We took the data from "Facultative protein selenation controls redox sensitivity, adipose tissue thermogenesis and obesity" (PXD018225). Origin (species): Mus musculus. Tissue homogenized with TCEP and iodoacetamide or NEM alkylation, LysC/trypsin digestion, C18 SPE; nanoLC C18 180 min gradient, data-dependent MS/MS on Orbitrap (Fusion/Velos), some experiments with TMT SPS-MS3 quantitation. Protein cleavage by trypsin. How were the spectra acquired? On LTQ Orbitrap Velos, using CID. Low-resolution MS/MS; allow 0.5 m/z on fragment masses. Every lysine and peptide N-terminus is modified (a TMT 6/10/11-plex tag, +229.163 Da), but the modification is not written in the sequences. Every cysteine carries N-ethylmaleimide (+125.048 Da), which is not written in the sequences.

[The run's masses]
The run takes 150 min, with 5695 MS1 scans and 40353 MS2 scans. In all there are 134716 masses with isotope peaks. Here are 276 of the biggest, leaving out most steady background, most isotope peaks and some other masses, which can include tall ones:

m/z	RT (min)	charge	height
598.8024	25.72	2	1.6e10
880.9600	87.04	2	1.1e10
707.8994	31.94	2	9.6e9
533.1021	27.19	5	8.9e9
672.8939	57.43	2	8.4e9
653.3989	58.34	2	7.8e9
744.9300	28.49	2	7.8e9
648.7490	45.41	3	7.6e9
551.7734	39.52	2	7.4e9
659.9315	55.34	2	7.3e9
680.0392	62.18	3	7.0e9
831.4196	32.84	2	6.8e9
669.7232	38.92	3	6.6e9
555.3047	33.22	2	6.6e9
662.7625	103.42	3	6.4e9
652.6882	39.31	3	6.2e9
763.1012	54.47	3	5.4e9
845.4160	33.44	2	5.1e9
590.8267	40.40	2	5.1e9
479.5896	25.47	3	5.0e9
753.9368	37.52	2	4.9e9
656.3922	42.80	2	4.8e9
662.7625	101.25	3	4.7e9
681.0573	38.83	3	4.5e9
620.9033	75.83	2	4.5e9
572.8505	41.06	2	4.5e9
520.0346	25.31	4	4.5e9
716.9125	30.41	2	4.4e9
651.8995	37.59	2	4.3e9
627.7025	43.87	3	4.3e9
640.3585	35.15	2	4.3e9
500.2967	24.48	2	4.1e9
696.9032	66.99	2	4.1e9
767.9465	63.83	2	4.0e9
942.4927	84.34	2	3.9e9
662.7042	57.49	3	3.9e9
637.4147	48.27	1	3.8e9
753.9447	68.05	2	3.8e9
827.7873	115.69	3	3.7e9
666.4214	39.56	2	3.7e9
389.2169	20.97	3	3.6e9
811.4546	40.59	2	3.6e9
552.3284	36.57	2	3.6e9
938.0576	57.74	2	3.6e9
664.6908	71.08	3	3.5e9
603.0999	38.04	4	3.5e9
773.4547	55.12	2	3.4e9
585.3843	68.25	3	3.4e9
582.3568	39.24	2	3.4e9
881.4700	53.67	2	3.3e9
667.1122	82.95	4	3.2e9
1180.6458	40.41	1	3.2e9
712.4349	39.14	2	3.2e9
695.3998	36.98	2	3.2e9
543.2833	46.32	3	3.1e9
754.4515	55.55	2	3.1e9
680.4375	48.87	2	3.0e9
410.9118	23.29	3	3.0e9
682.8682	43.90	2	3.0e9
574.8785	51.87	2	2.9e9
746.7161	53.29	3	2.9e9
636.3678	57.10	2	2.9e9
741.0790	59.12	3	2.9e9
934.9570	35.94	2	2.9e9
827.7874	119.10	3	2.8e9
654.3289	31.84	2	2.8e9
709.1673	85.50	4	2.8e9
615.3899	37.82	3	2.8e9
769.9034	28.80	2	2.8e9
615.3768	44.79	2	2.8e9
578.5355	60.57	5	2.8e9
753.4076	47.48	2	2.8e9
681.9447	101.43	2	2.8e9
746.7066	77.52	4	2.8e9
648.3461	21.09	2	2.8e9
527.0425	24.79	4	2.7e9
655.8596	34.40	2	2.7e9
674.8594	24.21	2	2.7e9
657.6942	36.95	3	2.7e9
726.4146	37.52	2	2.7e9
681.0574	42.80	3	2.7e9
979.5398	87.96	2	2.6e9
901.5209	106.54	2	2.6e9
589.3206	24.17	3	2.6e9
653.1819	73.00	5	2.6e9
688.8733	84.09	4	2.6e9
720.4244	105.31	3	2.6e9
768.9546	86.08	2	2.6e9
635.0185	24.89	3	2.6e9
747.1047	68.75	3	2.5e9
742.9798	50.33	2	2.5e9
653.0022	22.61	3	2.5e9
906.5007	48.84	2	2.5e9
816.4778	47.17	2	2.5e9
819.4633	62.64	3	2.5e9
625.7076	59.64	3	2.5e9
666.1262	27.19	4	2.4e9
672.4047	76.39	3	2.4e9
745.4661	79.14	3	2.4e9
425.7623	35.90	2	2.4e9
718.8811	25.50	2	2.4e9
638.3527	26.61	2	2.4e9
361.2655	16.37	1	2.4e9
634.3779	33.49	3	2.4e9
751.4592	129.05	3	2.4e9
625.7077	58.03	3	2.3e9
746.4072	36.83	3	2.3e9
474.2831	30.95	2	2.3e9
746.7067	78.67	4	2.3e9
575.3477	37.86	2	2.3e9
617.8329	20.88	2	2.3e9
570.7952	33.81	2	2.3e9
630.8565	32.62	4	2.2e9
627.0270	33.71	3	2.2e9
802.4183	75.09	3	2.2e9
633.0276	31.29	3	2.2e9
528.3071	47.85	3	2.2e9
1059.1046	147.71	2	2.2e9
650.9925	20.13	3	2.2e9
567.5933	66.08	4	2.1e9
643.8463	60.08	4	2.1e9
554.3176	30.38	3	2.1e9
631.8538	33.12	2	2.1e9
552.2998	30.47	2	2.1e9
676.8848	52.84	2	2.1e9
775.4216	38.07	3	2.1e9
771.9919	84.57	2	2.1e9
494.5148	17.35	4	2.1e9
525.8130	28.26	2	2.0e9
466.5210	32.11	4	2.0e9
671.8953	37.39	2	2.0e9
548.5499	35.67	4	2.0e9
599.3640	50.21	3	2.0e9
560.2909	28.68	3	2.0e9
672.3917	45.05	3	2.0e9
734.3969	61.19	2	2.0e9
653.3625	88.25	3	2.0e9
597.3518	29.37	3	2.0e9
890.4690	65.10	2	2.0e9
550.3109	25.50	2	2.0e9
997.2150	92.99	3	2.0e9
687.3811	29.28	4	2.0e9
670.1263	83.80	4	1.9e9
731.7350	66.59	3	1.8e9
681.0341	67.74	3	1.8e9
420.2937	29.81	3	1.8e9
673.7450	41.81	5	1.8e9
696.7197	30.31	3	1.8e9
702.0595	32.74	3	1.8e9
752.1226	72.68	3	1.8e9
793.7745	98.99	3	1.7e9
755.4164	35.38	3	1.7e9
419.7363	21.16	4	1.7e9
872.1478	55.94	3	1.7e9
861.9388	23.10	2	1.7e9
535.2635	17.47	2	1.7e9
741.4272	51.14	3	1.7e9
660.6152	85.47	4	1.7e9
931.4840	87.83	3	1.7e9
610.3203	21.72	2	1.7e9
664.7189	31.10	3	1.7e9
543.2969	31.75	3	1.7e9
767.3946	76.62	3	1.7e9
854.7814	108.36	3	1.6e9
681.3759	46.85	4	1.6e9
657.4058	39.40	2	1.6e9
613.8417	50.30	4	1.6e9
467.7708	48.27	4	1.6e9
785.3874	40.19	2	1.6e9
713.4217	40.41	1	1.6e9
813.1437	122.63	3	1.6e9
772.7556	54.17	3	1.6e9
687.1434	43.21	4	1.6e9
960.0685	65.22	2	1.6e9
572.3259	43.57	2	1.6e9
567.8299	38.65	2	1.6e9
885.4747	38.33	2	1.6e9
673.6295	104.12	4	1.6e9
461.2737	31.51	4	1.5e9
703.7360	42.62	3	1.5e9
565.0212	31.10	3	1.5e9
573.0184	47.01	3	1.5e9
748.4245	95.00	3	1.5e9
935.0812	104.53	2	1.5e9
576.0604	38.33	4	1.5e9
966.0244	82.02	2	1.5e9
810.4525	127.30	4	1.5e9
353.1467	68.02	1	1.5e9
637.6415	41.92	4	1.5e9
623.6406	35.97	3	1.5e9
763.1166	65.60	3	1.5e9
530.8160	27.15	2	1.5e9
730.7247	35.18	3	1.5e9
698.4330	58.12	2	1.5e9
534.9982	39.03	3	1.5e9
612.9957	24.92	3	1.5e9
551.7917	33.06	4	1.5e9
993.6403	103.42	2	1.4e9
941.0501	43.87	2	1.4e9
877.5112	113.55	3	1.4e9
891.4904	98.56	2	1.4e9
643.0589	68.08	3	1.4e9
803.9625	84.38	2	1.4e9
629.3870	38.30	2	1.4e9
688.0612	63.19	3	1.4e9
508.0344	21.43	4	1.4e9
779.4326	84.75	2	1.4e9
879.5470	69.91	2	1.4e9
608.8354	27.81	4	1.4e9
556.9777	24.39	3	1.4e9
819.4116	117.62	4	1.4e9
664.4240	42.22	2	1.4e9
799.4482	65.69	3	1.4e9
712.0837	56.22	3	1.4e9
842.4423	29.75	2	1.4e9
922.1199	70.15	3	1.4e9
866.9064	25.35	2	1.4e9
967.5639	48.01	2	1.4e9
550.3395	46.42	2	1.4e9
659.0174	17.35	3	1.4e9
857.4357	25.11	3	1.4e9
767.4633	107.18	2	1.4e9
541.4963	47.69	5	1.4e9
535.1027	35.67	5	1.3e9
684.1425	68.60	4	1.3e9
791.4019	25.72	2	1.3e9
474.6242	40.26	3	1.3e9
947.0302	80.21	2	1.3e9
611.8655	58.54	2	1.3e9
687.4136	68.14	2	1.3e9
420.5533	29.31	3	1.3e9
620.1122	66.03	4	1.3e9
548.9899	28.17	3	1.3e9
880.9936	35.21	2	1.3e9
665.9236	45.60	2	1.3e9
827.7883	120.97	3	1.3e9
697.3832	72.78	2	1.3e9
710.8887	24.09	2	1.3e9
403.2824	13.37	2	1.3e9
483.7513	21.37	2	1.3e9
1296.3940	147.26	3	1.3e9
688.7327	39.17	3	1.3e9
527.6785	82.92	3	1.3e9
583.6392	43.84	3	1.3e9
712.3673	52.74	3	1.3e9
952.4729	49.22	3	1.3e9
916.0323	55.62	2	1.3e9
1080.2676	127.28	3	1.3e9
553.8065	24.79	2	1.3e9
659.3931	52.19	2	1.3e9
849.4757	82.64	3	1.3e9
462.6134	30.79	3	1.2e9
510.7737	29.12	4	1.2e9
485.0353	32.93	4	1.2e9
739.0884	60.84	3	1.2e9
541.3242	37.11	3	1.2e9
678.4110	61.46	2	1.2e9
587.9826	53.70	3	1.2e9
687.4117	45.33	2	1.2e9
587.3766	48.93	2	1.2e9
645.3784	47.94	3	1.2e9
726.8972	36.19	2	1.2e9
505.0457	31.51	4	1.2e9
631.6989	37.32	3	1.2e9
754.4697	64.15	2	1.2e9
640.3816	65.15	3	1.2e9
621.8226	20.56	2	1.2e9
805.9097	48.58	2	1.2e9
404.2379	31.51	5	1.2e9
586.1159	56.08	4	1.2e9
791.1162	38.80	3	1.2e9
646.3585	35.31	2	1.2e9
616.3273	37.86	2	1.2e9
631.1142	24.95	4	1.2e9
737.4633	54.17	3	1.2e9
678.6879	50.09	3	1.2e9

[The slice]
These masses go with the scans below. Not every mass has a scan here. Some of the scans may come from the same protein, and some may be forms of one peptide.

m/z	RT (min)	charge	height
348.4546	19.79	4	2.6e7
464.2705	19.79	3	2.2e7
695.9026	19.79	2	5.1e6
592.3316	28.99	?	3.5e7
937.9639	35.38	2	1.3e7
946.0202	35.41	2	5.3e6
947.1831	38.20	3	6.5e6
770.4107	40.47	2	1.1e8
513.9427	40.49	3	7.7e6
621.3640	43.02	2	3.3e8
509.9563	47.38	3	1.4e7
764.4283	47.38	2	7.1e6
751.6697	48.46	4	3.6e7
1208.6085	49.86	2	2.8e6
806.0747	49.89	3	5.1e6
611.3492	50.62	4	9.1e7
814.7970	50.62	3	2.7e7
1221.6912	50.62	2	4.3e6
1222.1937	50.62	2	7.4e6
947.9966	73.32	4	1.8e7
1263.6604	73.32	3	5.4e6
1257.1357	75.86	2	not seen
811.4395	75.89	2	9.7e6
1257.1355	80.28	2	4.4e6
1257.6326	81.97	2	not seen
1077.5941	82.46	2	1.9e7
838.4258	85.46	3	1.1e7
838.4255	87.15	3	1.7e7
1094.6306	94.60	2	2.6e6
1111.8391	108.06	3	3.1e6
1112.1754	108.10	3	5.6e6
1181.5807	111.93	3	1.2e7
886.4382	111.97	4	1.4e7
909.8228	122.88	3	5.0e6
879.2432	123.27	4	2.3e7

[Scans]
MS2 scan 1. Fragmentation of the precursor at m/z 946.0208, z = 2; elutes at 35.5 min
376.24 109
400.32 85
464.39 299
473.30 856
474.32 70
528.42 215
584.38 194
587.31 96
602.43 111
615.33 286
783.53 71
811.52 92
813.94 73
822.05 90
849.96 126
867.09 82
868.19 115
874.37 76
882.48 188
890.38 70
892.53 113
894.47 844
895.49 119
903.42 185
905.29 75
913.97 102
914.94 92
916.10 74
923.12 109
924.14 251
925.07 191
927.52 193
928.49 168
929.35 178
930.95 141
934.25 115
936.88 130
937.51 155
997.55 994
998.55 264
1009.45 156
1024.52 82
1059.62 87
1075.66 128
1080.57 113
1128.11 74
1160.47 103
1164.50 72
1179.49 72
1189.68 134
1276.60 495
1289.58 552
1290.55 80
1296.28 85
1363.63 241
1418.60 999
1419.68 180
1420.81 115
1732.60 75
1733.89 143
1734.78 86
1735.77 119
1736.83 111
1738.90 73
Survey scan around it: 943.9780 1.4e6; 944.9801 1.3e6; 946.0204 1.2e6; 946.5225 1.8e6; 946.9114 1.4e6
Annotation: 376.24 is y1 +K; 473.30 is y2 +P; 602.43 is y3 +E; 894.47 is y5 +YE; 1009.45 is y6 +D; 1080.57 is y7 +A; 1179.49 is y8 +V; 1276.60 is y9 +P; 1363.63 is y10 +S; 400.32 is b2 +GL; 528.42 is b3 +Q; 615.33 is b4 +S; 811.52 is b6 +PV; 882.48 is b7 +A; 997.55 is b8 +D; 1160.47 is b9 +Y; 1289.58 is b10 +E; 1418.60 is b11 +E; 584.38 is y3-H2O; 587.31 is a4; 783.53 is a6; 936.88 is precursor-H2O(2+); 474.32 is y2 iso1; 895.49 is y5 iso1; 998.55 is b8 iso1; 1290.55 is b10 iso1; 1419.68 is b11 iso1
Best match: GLQSPVADYEEPK (very high, 99%)
From: Low affinity immunoglobulin gamma Fc region receptor III-A (Fcgr4, A0A0B4J1G0)

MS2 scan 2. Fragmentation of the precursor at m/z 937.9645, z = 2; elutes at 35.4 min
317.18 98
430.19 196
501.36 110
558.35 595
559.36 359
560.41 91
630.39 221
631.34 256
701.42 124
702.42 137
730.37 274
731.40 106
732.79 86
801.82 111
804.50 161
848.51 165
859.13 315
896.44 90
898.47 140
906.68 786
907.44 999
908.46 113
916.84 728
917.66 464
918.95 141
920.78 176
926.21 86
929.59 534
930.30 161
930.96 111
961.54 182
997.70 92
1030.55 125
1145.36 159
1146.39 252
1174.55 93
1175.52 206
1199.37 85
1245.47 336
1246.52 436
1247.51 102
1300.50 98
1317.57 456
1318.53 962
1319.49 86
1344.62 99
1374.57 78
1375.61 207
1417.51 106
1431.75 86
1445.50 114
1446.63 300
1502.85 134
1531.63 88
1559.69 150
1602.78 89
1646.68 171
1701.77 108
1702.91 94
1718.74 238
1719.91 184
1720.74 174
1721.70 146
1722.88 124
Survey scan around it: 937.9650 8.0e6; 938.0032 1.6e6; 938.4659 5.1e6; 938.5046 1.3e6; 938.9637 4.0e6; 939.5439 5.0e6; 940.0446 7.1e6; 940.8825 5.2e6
Annotation: 558.35 is y5; 730.37 is y7 +GD; 859.13 is y8 +E; 1174.55 is y10 +CS; 1245.47 is y11 +A; 1374.57 is y12 +E; 1445.50 is y13 +A; 317.18 is b1 +S; 430.19 is b2 +L; 501.36 is b3 +A; 630.39 is b4 +E; 701.42 is b5 +A; 1145.36 is b8 +CSE; 1317.57 is b10 +GD; 731.40 is y7 iso1
Best match: SLAEACSEGDVNAVR (very high, 99%)
From: Ankyrin repeat domain-containing protein 17 (Ankrd17, Q99NH0)

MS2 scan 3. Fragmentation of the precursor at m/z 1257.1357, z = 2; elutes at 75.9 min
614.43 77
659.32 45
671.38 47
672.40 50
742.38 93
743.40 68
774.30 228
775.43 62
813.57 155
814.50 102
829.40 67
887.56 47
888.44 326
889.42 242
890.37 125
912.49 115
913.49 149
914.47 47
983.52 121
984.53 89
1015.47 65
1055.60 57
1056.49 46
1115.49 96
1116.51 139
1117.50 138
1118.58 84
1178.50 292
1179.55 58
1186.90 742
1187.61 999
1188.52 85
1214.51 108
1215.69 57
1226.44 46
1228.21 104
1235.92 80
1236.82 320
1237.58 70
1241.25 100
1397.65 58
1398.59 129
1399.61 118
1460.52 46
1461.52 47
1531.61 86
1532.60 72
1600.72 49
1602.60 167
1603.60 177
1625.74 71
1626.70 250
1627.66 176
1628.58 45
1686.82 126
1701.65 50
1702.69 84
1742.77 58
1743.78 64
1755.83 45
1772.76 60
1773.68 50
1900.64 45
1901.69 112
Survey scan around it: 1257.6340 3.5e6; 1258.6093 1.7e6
Annotation: 888.44 is y9; 1116.51 is y11 +LD; 1015.47 is y20(2+); 614.43 is b4; 671.38 is b5 +G; 742.38 is b6 +A; 813.57 is b7 +A; 912.49 is b8 +V; 983.52 is b9 +A; 1397.65 is b12 +ACD; 1625.74 is b14 +LD; 672.40 is y6-NH3; 1214.51 is y12-NH3; 814.50 is b7 iso1; 984.53 is b9 iso1; 1215.69 is y12-NH3 iso1
Best match: LAAEGAAVAACDLDGAAAQDTVR (high, 90%)
From: (3R)-3-hydroxyacyl-CoA dehydrogenase (Hsd17b8, P50171)

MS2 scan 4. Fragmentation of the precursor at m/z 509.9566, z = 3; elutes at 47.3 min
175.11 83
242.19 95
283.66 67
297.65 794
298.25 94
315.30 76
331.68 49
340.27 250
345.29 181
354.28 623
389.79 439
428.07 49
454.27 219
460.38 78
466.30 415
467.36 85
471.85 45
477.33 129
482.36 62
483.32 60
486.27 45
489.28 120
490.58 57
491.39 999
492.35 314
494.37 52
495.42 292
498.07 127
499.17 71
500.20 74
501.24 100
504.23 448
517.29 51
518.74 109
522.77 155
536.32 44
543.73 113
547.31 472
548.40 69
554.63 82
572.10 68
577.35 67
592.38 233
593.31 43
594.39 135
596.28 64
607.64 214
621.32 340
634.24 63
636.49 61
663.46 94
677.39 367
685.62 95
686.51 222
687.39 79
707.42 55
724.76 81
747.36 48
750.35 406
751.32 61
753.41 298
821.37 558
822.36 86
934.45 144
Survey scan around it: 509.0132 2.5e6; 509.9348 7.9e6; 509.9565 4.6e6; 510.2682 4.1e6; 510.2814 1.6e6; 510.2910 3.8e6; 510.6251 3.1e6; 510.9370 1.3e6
Annotation: 175.11 is y1 +R; 345.29 is y3 +GL; 621.32 is y5 +EF; 750.35 is y6 +E; 821.37 is y7 +A; 934.45 is y8 +L; 466.30 is b2 +VH; 594.39 is b3 +Q; 297.65 is b3(2+); 707.42 is b4 +L; 354.28 is b4(2+); 389.79 is b5(2+) +A; 454.27 is b6(2+) +E; 518.74 is b7(2+) +E; 592.38 is b8(2+) +F; 677.39 is b10(2+) +GL; 522.77 is y9-H2O(2+); 577.35 is b3-NH3; 504.23 is precursor-H2O(3+); 467.36 is b2 iso1; 751.32 is y6 iso1; 822.36 is y7 iso1
Best match: VHQLAEEFGLR (very high, 99%)
From: DNA-binding protein SMUBP-2 (Ighmbp2, P40694)

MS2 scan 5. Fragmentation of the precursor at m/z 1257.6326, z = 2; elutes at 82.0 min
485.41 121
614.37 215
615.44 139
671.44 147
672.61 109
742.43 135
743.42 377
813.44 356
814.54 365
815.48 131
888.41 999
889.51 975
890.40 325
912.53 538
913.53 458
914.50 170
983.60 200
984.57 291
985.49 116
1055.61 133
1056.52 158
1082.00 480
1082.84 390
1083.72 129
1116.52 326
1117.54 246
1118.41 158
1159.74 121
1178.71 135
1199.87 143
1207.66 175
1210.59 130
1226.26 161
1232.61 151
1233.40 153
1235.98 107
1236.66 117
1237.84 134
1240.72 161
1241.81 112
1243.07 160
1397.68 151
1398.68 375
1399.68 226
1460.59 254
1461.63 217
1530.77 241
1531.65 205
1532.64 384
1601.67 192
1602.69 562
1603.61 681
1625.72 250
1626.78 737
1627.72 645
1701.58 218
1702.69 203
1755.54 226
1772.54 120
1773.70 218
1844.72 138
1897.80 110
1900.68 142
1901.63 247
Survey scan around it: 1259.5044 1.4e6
Annotation: 1117.54 is y11; 1232.61 is y12 +D; 1460.59 is y13 +C; 1531.65 is y14 +A; 1602.69 is y15 +A; 485.41 is b3 +LAA; 614.37 is b4 +E; 671.44 is b5 +G; 742.43 is b6 +A; 813.44 is b7 +A; 912.53 is b8 +V; 983.60 is b9 +A; 1397.68 is b12 +ACD; 1625.72 is b14 +LD; 1118.41 is y11 iso1; 1461.63 is y13 iso1; 1603.61 is y15 iso1
Best match: LAAEGAAVAACDLDGAAAQ(deam)DTVR (low, 45%) / something else (low, 55%)
From: (3R)-3-hydroxyacyl-CoA dehydrogenase (Hsd17b8, P50171), if the peptide is right

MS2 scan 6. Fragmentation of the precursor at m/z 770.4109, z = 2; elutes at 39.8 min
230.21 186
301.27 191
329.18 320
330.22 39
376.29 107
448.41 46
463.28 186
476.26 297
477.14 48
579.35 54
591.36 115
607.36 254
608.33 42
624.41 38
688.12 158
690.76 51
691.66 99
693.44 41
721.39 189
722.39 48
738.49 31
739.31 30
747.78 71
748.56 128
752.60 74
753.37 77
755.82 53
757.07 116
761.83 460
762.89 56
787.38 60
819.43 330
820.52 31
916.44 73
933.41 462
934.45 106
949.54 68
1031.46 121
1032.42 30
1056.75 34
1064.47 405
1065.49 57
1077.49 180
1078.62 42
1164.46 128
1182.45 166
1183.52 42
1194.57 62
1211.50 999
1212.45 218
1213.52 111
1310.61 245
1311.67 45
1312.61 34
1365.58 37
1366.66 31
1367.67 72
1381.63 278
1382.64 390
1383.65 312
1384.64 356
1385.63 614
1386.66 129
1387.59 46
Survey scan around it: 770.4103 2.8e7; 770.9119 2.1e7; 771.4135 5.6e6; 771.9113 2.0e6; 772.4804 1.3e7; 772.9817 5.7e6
Annotation: 376.29 is y1 +K; 463.28 is y2 +S; 591.36 is y3 +Q; 819.43 is y4 +C; 933.41 is y5 +N; 1064.47 is y6 +M; 1211.50 is y7 +F; 329.18 is b1 +V; 476.26 is b2 +F; 607.36 is b3 +M; 721.39 is b4 +N; 949.54 is b5 +C; 1077.49 is b6 +Q; 1164.46 is b7 +S; 916.44 is y5-NH3; 1194.57 is y7-NH3; 301.27 is a1; 448.41 is a2; 579.35 is a3; 693.44 is a4; 761.83 is precursor-H2O(2+); 477.14 is b2 iso1; 608.33 is b3 iso1; 722.39 is b4 iso1; 820.52 is y4 iso1; 934.45 is y5 iso1; 1065.49 is y6 iso1; 1078.62 is b6 iso1; 1212.45 is y7 iso1
Best match: VFMNCQSK (very high, 99%)
From: UDP-glucose:glycoprotein glucosyltransferase 1 (Uggt1, Q6P5E4)

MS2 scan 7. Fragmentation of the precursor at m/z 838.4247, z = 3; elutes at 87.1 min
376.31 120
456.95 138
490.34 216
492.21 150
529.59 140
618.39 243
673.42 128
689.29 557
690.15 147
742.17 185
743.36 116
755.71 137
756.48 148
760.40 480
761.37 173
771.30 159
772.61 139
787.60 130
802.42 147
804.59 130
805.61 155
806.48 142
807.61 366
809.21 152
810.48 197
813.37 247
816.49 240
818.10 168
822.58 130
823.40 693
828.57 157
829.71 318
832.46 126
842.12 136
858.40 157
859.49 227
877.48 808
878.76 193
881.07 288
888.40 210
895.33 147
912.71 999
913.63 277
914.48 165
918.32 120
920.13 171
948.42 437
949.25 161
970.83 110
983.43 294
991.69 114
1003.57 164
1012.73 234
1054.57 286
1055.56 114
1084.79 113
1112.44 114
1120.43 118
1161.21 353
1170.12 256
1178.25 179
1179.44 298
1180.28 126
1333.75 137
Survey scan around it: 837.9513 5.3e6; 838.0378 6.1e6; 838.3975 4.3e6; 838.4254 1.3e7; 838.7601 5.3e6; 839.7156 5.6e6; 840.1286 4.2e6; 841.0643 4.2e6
Annotation: 490.34 is y4; 618.39 is y5 +Q; 689.29 is y6 +A; 760.40 is y7 +A; 888.40 is y9 +GA; 983.43 is b9; 1054.57 is b10 +A; 877.48 is b16(2+); 948.42 is b18(2+) +AA; 1012.73 is b19(2+) +Q; 1120.43 is b21(2+) +DT; 1170.12 is b22(2+) +V; 804.59 is b14-H2O(2+); 1161.21 is b22-H2O(2+); 813.37 is b7 or b14(2+); 842.12 is b15(2+) or y16-H2O(2+); 912.71 is b17(2+) or b8; 1003.57 is y10 or b19-H2O(2+); 832.46 is precursor-H2O(3+); 690.15 is y6 iso1; 761.37 is y7 iso1; 1055.56 is b10 iso1
Best match: LAAEGAAVAACDLDGAAAQDTVR (very high, 99%)
From: (3R)-3-hydroxyacyl-CoA dehydrogenase (Hsd17b8, P50171)

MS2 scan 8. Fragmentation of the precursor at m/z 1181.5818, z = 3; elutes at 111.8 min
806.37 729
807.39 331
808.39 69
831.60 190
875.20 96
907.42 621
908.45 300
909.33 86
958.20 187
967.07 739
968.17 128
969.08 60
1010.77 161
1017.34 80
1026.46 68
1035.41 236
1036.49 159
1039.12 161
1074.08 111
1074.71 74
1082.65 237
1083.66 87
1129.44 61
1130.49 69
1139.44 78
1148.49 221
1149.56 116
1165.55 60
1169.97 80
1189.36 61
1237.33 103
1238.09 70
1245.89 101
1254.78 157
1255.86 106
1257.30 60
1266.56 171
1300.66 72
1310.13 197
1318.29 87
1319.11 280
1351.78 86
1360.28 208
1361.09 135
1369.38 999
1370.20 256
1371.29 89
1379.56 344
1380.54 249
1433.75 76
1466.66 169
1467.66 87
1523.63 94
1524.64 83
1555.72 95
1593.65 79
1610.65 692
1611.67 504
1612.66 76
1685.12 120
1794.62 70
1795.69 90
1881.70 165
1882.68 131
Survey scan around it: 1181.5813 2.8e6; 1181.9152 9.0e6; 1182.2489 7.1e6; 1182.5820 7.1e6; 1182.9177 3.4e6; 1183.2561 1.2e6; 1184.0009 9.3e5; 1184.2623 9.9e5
Annotation: 806.37 is y6; 907.42 is y7 +T; 1035.41 is y8 +Q; 1148.49 is y9 +L; 1433.75 is y12 +GDI; 831.60 is y14(2+) +PM; 875.20 is y15(2+) +S; 967.07 is y17(2+) +PS; 1010.77 is y18(2+) +S; 1039.12 is y19(2+) +G; 1082.65 is y20(2+) +S; 1139.44 is y21(2+) +L; 1266.56 is b10; 1379.56 is b11 +L; 1466.66 is b12 +S; 1523.63 is b13 +G; 1610.65 is b14 +S; 1794.62 is b16 +PS; 1881.70 is b17 +S; 1254.78 is b23(2+); 1319.11 is b24(2+) +Q; 1369.38 is b25(2+) +T; 1685.12 is b30(2+); 1017.34 is y8-H2O; 1593.65 is b14-NH3; 1360.28 is b25-H2O(2+); 807.39 is y6 iso1; 908.45 is y7 iso1; 1036.49 is y8 iso1; 1149.56 is y9 iso1; 1380.54 is b11 iso1; 1467.66 is b12 iso1; 1524.64 is b13 iso1; 1611.67 is b14 iso1; 1795.69 is b16 iso1; 1882.68 is b17 iso1
Best match: IASSSSENNFLSGSPSSPMGDILQTPQFQMR (high, 90%)
From: Nuclear mitotic apparatus protein 1 (Numa1, E9Q7G0)

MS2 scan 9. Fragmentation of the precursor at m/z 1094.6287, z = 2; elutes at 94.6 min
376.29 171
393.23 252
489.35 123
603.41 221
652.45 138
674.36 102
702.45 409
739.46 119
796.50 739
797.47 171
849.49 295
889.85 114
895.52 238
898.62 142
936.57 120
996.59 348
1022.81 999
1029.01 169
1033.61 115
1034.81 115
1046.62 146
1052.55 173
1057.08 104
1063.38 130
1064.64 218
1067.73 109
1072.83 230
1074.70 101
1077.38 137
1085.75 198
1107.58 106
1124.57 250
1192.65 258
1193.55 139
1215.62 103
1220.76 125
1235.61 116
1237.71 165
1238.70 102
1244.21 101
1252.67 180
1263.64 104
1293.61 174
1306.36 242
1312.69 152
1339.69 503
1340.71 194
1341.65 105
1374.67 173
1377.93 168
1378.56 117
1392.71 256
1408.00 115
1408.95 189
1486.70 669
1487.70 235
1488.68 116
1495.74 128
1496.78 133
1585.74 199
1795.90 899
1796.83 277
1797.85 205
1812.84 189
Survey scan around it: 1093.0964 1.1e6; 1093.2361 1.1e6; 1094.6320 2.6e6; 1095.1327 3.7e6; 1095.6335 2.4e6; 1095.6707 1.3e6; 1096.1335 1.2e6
Annotation: 376.29 is y1 +K; 489.35 is y2 +L; 652.45 is y3 +Y; 739.46 is y4 +S; 796.50 is y5 +G; 895.52 is y6 +V; 996.59 is y7 +T; 1124.57 is y8 +Q; 1252.67 is y9 +Q; 1339.69 is y10 +S; 1486.70 is y11 +F; 1585.74 is y12 +V; 1795.90 is y14 +PL; 898.62 is y14(2+); 393.23 is b1 +Y; 603.41 is b3 +PL; 702.45 is b4 +V; 849.49 is b5 +F; 936.57 is b6 +S; 1064.64 is b7 +Q; 1192.65 is b8 +Q; 1293.61 is b9 +T; 1392.71 is b10 +V; 1812.84 is b14; 1107.58 is y8-NH3; 1046.62 is b7-H2O; 1374.67 is b10-H2O; 674.36 is a4; 1085.75 is precursor-H2O(2+); 797.47 is y5 iso1; 1193.55 is b8 iso1; 1340.71 is y10 iso1; 1487.70 is y11 iso1; 1796.83 is y14 iso1
Best match: YPLVFSQQTVGSYLK (very high, 99%)
From: Small subunit processome component 20 homolog (Utp20, Q5XG71)

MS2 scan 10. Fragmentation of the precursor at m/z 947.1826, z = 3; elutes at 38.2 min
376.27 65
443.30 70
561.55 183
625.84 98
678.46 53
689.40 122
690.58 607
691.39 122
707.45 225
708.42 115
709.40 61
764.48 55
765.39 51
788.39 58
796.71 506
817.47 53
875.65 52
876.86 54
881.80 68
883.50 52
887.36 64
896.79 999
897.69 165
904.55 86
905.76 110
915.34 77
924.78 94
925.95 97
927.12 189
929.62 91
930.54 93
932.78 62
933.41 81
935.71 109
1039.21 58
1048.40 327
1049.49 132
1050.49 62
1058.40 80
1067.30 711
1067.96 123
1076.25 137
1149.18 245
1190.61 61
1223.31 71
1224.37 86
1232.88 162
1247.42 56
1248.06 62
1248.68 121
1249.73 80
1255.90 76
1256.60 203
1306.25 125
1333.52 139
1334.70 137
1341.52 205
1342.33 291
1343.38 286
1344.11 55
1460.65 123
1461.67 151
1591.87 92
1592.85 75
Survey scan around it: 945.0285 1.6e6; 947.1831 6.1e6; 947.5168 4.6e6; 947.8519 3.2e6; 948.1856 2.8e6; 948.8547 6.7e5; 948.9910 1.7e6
Annotation: 376.27 is y1 +K; 764.48 is y5; 561.55 is y6(2+) +K; 625.84 is y7(2+) +E; 690.58 is y8(2+) +E; 1591.87 is y10 +PD; 796.71 is y10(2+); 896.79 is y12(2+) +SL; 1067.30 is y15(2+) +PED; 1256.60 is y18(2+) +NTY; 443.30 is b2 +VN; 707.45 is b4 +TY; 933.41 is b6 +PE; 1048.40 is b7 +D; 1248.68 is b9 +SL; 1460.65 is b11 +PD; 1232.88 is b18(2+); 887.36 is y12-H2O(2+); 689.40 is b4-H2O; 915.34 is b6-H2O; 708.42 is b4 iso1; 1049.49 is b7 iso1; 1249.73 is b9 iso1; 1592.85 is y10 iso1
Best match: VNTYPEDSLPDEEKSSTIK (very high, 99%)
From: Mitogen-activated protein kinase kinase kinase kinase 5 (Map4k5, Q8BPM2)

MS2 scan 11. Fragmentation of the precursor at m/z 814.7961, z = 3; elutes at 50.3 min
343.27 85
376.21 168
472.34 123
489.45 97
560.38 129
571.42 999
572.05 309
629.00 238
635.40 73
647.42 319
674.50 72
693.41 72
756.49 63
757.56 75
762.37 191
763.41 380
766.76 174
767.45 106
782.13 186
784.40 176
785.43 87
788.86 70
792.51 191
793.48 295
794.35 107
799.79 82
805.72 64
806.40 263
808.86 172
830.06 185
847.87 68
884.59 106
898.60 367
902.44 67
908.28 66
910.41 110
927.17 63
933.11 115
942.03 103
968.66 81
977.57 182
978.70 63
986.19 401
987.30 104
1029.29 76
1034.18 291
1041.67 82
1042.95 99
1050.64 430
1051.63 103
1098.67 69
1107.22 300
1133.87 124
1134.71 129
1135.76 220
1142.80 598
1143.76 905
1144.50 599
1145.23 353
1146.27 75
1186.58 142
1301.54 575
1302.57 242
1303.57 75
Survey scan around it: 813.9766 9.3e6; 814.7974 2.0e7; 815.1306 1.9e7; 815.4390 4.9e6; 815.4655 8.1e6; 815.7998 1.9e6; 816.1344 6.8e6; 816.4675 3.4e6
Annotation: 376.21 is y1 +K; 489.45 is y2 +I; 560.38 is y3 +A; 647.42 is y4 +S; 784.40 is y5 +H; 571.42 is y6(2+) +K; 629.00 is y7(2+) +D; 693.41 is y8(2+) +E; 766.76 is y9(2+) +F; 986.19 is y12(2+) +YQF; 1050.64 is y13(2+) +E; 343.27 is b1 +I; 635.40 is b3 +EY; 763.41 is b4 +Q; 910.41 is b5 +F; 1186.58 is b7 +FE; 1301.54 is b8 +D; 830.06 is b9(2+) +K; 898.60 is b10(2+) +H; 942.03 is b11(2+) +S; 977.57 is b12(2+) +A; 1034.18 is b13(2+) +I; 1041.67 is y13-H2O(2+); 933.11 is b11-H2O(2+); 968.66 is b12-H2O(2+); 472.34 is b2 or y2-NH3; 808.86 is precursor-H2O(3+); 785.43 is y5 iso1; 1302.57 is b8 iso1
Best match: IEYQFFEDKHSAIK (very high, 99%)
From: UDP-glucose:glycoprotein glucosyltransferase 1 (Uggt1, Q6P5E4)

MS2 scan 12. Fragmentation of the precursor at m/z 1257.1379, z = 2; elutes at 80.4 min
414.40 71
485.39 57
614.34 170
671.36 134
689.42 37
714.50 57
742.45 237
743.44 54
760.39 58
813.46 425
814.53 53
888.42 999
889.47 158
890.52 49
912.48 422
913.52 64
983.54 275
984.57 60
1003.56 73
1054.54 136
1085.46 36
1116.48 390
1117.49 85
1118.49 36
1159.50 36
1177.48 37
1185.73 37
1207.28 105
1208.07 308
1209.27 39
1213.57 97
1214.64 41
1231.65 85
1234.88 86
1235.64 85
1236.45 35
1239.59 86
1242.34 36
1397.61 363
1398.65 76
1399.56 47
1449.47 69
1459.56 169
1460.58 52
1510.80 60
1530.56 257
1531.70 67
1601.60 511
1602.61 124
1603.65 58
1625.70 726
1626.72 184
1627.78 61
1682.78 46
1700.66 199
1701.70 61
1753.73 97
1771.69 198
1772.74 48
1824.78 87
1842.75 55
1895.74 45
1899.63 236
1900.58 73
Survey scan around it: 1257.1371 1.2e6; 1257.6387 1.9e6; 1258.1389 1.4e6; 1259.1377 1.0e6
Same precursor as scan 3, but 5 min later. The peaks in common include scan 3's b6, b7, b8, b9, b12, b14, y9 and y11.
Annotation: 689.42 is y6; 760.39 is y7 +A; 888.42 is y9 +GA; 1003.56 is y10 +D; 1116.48 is y11 +L; 1231.65 is y12 +D; 1459.56 is y13 +C; 1530.56 is y14 +A; 1601.60 is y15 +A; 1700.66 is y16 +V; 1771.69 is y17 +A; 1842.75 is y18 +A; 1899.63 is y19 +G; 414.40 is b2 +LA; 485.39 is b3 +A; 614.34 is b4 +E; 671.36 is b5 +G; 742.45 is b6 +A; 813.46 is b7 +A; 912.48 is b8 +V; 983.54 is b9 +A; 1054.54 is b10 +A; 1397.61 is b12 +CD; 1510.80 is b13 +L; 1625.70 is b14 +D; 1682.78 is b15 +G; 1824.78 is b17 +AA; 1895.74 is b18 +A; 1213.57 is y12-H2O; 714.50 is a6; 1753.73 is b16 or y17-H2O; 743.44 is b6 iso1; 814.53 is b7 iso1; 889.47 is y9 iso1; 913.52 is b8 iso1; 984.57 is b9 iso1; 1117.49 is y11 iso1; 1214.64 is y12-H2O iso1; 1398.65 is b12 iso1; 1460.58 is y13 iso1; 1531.70 is y14 iso1; 1602.61 is y15 iso1; 1626.72 is b14 iso1; 1701.70 is y16 iso1; 1772.74 is y17 iso1; 1900.58 is y19 iso1
Best match: LAAEGAAVAACDLDGAAAQDTVR (very high, 99%)
From: (3R)-3-hydroxyacyl-CoA dehydrogenase (Hsd17b8, P50171)

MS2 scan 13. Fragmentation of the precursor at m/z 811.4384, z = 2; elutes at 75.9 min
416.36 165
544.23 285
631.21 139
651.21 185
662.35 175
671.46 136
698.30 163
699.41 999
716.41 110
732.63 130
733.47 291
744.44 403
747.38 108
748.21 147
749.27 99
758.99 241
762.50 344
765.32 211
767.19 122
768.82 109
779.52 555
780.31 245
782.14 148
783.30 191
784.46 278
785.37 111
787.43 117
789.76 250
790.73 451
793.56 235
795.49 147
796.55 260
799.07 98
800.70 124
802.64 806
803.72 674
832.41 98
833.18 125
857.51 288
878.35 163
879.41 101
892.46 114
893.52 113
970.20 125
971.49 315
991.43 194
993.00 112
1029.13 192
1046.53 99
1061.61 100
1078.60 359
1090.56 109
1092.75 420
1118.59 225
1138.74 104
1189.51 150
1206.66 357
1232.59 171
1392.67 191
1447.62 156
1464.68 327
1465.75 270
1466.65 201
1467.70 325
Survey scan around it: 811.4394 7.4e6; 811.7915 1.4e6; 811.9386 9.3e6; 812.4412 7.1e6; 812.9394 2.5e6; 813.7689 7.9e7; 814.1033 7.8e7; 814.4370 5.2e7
Annotation: 651.21 is y5; 765.32 is y6 +N; 878.35 is y7 +L; 991.43 is y8 +L; 1078.60 is y9 +S; 1206.66 is y10 +Q; 416.36 is b1 +W; 544.23 is b2 +Q; 631.21 is b3 +S; 744.44 is b4 +L; 857.51 is b5 +L; 971.49 is b6 +N; 1118.59 is b7 +F; 1232.59 is b8 +N; 1447.62 is b10 +SQ; 747.38 is y6-H2O; 716.41 is a4; 1090.56 is a7; 802.64 is precursor-H2O(2+); 879.41 is y7 iso1
Best match: WQSLLNFNSQR (very high, 99%)
From: Snf2-related CREBBP activator protein (Srcap, A0A087WQ44)

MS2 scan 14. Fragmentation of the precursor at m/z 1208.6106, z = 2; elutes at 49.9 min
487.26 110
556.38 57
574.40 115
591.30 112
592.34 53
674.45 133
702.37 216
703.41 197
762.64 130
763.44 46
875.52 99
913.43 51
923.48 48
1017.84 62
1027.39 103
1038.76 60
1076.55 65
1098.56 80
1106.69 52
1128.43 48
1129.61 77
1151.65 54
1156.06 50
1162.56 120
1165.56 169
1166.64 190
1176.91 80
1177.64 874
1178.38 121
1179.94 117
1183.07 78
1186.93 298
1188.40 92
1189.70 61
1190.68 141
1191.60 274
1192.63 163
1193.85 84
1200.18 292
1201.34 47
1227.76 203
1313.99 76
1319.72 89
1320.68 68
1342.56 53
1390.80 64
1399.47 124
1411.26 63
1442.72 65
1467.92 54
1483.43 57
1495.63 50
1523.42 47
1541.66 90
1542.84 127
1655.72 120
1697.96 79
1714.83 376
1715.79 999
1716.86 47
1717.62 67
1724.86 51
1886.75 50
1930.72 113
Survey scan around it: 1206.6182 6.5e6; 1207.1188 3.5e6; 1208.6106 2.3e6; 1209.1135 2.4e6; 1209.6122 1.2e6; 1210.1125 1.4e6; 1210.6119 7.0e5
Annotation: 762.64 is y8; 875.52 is y9 +L; 1189.70 is y12 +NTV; 1714.83 is y16; 487.26 is b2 +EQ; 574.40 is b3 +S; 702.37 is b4 +Q; 1027.39 is b6 +PC; 1098.56 is b7 +A; 1227.76 is b8 +E; 1442.72 is b10 +NT; 1541.66 is b11 +V; 1697.96 is y16-NH3; 556.38 is b3-H2O; 1724.86 is b13-NH3; 674.45 is a4; 763.44 is y8 iso1
Best match: EQSQPCAENTVLSSGLTAAR (high, 90%)
From: Casein kinase II subunit alpha' (Csnk2a2, O54833)

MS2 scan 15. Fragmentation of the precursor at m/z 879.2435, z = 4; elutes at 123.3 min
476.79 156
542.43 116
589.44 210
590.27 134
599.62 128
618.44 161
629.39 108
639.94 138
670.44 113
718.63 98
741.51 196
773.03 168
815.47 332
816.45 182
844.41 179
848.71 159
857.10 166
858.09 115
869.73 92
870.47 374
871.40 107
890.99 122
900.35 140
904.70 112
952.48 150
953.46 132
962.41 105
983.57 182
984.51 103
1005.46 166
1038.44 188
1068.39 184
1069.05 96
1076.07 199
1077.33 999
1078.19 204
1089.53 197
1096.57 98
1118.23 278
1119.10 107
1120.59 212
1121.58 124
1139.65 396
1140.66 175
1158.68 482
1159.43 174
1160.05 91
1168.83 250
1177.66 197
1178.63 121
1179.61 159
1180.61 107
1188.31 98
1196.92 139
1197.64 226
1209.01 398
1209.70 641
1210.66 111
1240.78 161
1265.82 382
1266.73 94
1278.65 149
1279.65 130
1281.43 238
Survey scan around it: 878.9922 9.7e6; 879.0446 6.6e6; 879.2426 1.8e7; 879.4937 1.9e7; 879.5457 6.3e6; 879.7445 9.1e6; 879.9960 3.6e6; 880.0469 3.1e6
Annotation: 1179.61 is y9; 1076.07 is y20(2+); 542.43 is b3 +LAQ; 670.44 is b5 +AG; 741.51 is b6 +A; 870.47 is b7 +E; 983.57 is b8 +I; 1096.57 is b9 +L; 1197.64 is b10 +T; 871.40 is b7 iso1; 984.51 is b8 iso1; 1180.61 is y9 iso1
Best match: LAQAGAEILTYPSAFGSVTGPAHWEVLLRAR at M+3 (high, 85%) / something else (very low, 15%)
From: Deaminated glutathione amidase (Nit1, Q8VDK1)

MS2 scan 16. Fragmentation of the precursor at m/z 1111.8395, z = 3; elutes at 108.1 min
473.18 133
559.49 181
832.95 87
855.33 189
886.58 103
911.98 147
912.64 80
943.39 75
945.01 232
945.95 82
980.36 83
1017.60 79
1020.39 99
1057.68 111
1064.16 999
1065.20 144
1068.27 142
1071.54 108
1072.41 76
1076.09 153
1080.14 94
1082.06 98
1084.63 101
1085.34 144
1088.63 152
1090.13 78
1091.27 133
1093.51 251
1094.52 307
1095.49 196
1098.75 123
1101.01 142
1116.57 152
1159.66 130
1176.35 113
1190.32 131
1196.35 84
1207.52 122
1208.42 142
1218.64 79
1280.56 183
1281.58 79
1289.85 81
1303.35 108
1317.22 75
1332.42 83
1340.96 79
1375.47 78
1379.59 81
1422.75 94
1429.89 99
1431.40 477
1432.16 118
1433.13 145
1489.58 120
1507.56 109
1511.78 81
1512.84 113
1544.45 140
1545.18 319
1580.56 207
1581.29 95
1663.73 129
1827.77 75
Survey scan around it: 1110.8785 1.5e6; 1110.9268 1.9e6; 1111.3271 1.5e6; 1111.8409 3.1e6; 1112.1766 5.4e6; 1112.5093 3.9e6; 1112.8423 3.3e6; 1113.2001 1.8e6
Annotation: 473.18 is y4; 1094.52 is y9; 1207.52 is y10 +L; 559.49 is b3 +TLD; 886.58 is b6 +PDD; 1017.60 is b7 +M; 1116.57 is b8 +V; 1663.73 is b12; 1064.16 is b16(2+); 1431.40 is b22(2+); 1580.56 is b25(2+) +NLA; 1375.47 is y12-NH3; 1088.63 is a8; 1507.56 is y13 or b10; 1095.49 is y9 iso1
Best match: TLDPDDMVYCGVYDNALDNDNYNLAR (high, 90%)
From: Glycogen debranching enzyme (Agl, F8VPN4)

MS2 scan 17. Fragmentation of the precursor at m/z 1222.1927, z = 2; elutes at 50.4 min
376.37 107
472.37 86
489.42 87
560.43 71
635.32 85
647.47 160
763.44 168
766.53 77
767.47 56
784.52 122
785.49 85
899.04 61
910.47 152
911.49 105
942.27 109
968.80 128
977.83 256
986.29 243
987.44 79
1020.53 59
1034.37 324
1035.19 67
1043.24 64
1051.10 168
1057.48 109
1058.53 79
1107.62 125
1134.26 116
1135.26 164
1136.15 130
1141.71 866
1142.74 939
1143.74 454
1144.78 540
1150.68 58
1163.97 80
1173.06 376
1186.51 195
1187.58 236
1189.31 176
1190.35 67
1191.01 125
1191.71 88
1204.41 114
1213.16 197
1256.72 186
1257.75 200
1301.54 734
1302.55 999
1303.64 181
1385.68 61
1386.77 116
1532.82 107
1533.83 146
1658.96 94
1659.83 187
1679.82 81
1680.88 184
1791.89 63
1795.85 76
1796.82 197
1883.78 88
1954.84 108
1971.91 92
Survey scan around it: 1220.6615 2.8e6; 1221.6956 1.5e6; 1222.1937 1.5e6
Annotation: 376.37 is y1 +K; 489.42 is y2 +I; 560.43 is y3 +A; 647.47 is y4 +S; 784.52 is y5 +H; 1141.71 is y6 +K; 1256.72 is y7 +D; 1385.68 is y8 +E; 1532.82 is y9 +F; 1679.82 is y10 +F; 986.29 is y12(2+) +YQ; 635.32 is b3 +IEY; 763.44 is b4 +Q; 910.47 is b5 +F; 1057.48 is b6 +F; 1186.51 is b7 +E; 1301.54 is b8 +D; 1658.96 is b9 +K; 1795.85 is b10 +H; 1034.37 is b13(2+) +SAI; 766.53 is y5-H2O; 472.37 is b2 or y2-NH3; 911.49 is b5 iso1; 1058.53 is b6 iso1
Best match: IEYQFFEDKHSAIK at M+1 (high, 90%) / IEYQ(deam)FFEDKHSAIK (very low, 5%)
Deamidation and a 13C precursor both add about 1 Da.
From: UDP-glucose:glycoprotein glucosyltransferase 1 (Uggt1, Q6P5E4)

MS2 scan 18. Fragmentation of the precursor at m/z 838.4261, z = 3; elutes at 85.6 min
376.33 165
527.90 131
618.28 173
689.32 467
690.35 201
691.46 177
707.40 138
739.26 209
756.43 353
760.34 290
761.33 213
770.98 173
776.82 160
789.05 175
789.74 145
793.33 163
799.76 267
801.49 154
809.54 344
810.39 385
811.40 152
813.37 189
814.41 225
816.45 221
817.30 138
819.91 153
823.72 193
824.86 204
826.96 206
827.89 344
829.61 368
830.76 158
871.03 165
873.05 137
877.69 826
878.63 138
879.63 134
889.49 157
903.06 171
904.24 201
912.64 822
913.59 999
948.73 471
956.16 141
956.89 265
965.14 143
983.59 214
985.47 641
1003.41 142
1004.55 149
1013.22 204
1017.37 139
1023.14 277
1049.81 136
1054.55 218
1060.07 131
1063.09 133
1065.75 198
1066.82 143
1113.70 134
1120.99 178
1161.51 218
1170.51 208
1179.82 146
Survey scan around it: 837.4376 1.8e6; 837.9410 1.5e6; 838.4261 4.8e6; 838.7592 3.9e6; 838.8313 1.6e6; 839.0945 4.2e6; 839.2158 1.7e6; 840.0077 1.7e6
Same precursor as scan 7, but 2 min earlier. The peaks in common include scan 7's b9, b10, b16(2+), b18(2+), b22(2+), y5, y6 and y7.
Annotation: 618.28 is y5; 689.32 is y6 +A; 760.34 is y7 +A; 1003.41 is y10 +DGA; 801.49 is y15(2+); 983.59 is b9; 1054.55 is b10 +A; 877.69 is b16(2+); 948.73 is b18(2+) +AA; 1120.99 is b21(2+) +QDT; 1170.51 is b22(2+) +V; 814.41 is y8-NH3; 985.47 is y10-H2O; 912.64 is b8 or b17(2+); 690.35 is y6 iso1
Best match: LAAEGAAVAACDLDGAAAQDTVR (high, 90%)
From: (3R)-3-hydroxyacyl-CoA dehydrogenase (Hsd17b8, P50171)

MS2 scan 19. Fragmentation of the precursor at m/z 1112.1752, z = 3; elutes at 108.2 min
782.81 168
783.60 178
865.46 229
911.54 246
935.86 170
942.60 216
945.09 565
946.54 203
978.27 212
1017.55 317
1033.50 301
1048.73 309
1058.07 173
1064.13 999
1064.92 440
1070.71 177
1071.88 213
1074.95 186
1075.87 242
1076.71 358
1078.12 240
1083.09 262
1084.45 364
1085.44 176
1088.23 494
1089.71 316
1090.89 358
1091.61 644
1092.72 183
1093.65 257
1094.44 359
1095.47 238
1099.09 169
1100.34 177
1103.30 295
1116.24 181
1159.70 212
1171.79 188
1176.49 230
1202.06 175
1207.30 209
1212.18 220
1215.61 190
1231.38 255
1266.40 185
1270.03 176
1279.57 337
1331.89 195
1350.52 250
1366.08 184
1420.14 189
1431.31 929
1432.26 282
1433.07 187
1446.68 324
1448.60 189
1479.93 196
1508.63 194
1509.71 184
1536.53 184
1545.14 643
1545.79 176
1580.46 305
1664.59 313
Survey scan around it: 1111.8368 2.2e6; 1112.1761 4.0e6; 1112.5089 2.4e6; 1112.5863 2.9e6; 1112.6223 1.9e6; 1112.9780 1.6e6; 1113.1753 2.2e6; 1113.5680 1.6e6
Annotation: 865.46 is y7; 1094.44 is y9 +DN; 1017.55 is b7; 1279.57 is b9 +VY; 1064.13 is b16(2+); 1431.31 is b22(2+); 1545.14 is b24(2+) +NL; 1580.46 is b25(2+) +A; 1095.47 is y9 iso1
Best match: TLDPDDMVYCGVYDNALDNDNYNLAR at M+1 (low, 55%) / something else (low, 45%)
From: Glycogen debranching enzyme (Agl, F8VPN4), if the peptide is right

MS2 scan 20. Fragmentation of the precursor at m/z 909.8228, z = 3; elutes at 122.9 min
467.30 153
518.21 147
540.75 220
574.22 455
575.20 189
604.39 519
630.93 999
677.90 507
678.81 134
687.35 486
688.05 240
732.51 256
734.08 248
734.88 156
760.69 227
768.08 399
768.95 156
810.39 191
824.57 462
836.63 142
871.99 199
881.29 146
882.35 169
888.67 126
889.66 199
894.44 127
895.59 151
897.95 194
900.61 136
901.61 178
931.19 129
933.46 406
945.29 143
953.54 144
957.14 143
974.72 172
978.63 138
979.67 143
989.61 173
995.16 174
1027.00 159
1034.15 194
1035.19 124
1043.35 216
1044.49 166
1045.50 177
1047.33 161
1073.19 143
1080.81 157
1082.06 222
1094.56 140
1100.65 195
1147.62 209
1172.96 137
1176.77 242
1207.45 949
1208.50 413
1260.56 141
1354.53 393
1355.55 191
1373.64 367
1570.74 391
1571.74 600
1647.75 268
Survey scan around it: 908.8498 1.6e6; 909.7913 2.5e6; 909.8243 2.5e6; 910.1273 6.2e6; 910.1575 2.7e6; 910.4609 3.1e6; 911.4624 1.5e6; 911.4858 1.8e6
Annotation: none made
Best match: no reliable match

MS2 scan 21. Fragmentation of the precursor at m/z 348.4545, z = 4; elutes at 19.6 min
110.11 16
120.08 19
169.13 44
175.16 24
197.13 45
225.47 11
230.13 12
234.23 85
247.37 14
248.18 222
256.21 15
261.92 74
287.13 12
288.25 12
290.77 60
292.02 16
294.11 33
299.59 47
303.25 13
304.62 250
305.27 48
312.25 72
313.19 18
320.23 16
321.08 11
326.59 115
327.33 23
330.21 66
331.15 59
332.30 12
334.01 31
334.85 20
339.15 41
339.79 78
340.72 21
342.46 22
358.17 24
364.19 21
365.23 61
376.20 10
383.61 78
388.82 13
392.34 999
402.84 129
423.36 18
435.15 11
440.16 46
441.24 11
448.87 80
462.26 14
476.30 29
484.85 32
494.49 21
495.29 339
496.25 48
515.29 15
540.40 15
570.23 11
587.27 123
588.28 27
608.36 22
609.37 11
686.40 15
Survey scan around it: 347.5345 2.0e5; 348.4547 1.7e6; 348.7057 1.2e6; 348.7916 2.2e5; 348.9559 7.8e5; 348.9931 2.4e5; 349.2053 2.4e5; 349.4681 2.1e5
Annotation: 175.16 is y1 +R; 312.25 is y2 +H; 440.16 is y3 +Q; 587.27 is y4 +F; 392.34 is y6(2+) +PV; 448.87 is y7(2+) +L; 358.17 is b1 +Q; 495.29 is b2 +H; 248.18 is b2(2+); 608.36 is b3 +L; 304.62 is b3(2+); 402.84 is b5(2+) +PV; 476.30 is b6(2+) +F; 330.21 is a1; 441.24 is y3 iso1; 496.25 is b2 iso1; 588.28 is y4 iso1; 609.37 is b3 iso1
Best match: QHLPVFQHR (very high, 99%)
From: Deaminated glutathione amidase (Nit1, Q8VDK1)

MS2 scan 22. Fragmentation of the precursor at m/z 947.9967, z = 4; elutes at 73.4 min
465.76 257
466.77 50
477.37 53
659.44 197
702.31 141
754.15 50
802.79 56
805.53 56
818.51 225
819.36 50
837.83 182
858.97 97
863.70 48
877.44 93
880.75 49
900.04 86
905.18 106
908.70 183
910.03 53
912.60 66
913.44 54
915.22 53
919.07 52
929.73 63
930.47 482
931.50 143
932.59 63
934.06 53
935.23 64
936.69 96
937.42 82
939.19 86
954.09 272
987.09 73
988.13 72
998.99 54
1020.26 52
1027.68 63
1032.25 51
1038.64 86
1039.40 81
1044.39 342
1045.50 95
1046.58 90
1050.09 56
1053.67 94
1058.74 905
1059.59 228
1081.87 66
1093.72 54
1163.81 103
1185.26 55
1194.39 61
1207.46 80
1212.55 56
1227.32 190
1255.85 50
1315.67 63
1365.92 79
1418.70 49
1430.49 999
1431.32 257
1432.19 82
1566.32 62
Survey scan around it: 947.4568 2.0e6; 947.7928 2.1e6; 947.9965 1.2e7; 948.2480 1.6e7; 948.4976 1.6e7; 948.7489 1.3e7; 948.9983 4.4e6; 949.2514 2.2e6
Annotation: 659.44 is y4; 930.47 is y7 +PSS; 465.76 is y7(2+); 1093.72 is y19(2+); 858.97 is b15(2+); 908.70 is b16(2+) +V; 1058.74 is b19(2+) +SGR; 1163.81 is b21(2+) +PL; 1207.46 is b22(2+) +S; 1365.92 is b25(2+) +DTT; 1430.49 is b26(2+) +E; 912.60 is y7-H2O; 1255.85 is b23-H2O(2+); 931.50 is y7 iso1
Best match: TVTDVSTIDGNAAELVSGRPLSDTTEPSSPEGK (high, 90%)
From: Isoform 7 of PALM2-AKAP2 fusion protein (Pakap, O54931-7)

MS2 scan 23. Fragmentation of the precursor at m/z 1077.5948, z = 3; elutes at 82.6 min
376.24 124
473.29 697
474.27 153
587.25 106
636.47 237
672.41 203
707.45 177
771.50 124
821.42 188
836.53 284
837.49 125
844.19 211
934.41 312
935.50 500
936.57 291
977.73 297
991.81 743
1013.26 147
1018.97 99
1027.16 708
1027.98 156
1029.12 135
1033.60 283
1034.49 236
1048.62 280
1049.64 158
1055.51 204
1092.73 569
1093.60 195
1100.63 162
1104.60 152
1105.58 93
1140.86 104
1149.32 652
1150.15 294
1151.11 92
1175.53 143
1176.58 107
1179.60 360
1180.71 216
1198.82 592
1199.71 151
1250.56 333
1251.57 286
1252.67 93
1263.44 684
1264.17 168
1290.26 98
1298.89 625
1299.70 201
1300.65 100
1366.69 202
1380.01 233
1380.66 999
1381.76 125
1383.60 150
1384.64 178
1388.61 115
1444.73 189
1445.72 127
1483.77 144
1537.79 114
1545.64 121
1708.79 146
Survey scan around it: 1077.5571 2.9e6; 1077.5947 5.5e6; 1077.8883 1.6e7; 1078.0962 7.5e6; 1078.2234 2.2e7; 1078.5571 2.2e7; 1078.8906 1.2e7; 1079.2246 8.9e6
Annotation: none made
Best match: unidentified

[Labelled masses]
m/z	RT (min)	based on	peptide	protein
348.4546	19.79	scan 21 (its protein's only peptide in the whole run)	QHLPVFQHR	Nit1 (rests on one peptide)
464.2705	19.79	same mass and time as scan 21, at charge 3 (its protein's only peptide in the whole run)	QHLPVFQHR	Nit1 (rests on one peptide)
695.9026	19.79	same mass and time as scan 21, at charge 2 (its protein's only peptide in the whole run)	QHLPVFQHR	Nit1 (rests on one peptide)
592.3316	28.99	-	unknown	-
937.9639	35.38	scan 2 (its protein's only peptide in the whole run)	SLAEACSEGDVNAVR	Ankrd17 (rests on one peptide)
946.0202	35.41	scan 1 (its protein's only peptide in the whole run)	GLQSPVADYEEPK	Fcgr4 (rests on one peptide)
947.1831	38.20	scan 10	VNTYPEDSLPDEEKSSTIK	Map4k5
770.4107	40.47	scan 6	VFMNCQSK	Uggt1
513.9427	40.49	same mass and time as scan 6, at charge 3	VFMNCQSK	Uggt1
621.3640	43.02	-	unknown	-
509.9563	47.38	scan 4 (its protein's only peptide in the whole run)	VHQLAEEFGLR	Ighmbp2 (rests on one peptide)
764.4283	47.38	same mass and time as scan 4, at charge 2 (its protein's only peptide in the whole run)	VHQLAEEFGLR	Ighmbp2 (rests on one peptide)
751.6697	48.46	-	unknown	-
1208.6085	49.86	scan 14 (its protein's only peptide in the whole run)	EQSQPCAENTVLSSGLTAAR	Csnk2a2 (rests on one peptide)
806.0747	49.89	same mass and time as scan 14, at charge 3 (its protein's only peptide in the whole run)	EQSQPCAENTVLSSGLTAAR	Csnk2a2 (rests on one peptide)
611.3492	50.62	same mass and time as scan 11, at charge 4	IEYQFFEDKHSAIK	Uggt1
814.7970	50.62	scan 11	IEYQFFEDKHSAIK	Uggt1
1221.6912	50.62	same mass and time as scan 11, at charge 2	IEYQFFEDKHSAIK	Uggt1
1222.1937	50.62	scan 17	IEYQFFEDKHSAIK at M+1	Uggt1
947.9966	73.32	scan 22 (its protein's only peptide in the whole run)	TVTDVSTIDGNAAELVSGRPLSDTTEPSSPEGK	Pakap (rests on one peptide)
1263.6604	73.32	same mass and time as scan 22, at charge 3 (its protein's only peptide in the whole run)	TVTDVSTIDGNAAELVSGRPLSDTTEPSSPEGK	Pakap (rests on one peptide)
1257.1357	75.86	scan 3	LAAEGAAVAACDLDGAAAQDTVR	Hsd17b8
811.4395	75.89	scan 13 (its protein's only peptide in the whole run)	WQSLLNFNSQR	Srcap (rests on one peptide)
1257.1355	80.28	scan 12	LAAEGAAVAACDLDGAAAQDTVR	Hsd17b8
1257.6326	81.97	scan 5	LAAEGAAVAACDLDGAAAQ(deam)DTVR (only a guess)	Hsd17b8, if the peptide is right
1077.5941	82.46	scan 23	unknown	-
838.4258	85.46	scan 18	LAAEGAAVAACDLDGAAAQDTVR	Hsd17b8
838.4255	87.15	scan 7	LAAEGAAVAACDLDGAAAQDTVR	Hsd17b8
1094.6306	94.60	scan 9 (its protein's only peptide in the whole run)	YPLVFSQQTVGSYLK	Utp20 (rests on one peptide)
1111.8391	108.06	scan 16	TLDPDDMVYCGVYDNALDNDNYNLAR	Agl
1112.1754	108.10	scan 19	TLDPDDMVYCGVYDNALDNDNYNLAR at M+1 (uncertain)	Agl, if the peptide is right
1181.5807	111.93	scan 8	IASSSSENNFLSGSPSSPMGDILQTPQFQMR	Numa1
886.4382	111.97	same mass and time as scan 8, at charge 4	IASSSSENNFLSGSPSSPMGDILQTPQFQMR	Numa1
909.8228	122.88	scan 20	unknown	-
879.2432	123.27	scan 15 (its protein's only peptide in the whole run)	LAQAGAEILTYPSAFGSVTGPAHWEVLLRAR at M+3	Nit1 (rests on one peptide)

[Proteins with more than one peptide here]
- Scans 6, 11 and 17: 2 peptides of UDP-glucose:glycoprotein glucosyltransferase 1 (Uggt1, Q6P5E4). These scans cover residues 964-977 and 1020-1027 of its 1551 residues.
- Scans 15 and 21: 2 peptides of Deaminated glutathione amidase (Nit1, Q8VDK1). These scans cover residues 211-241 and 302-310 of its 323 residues.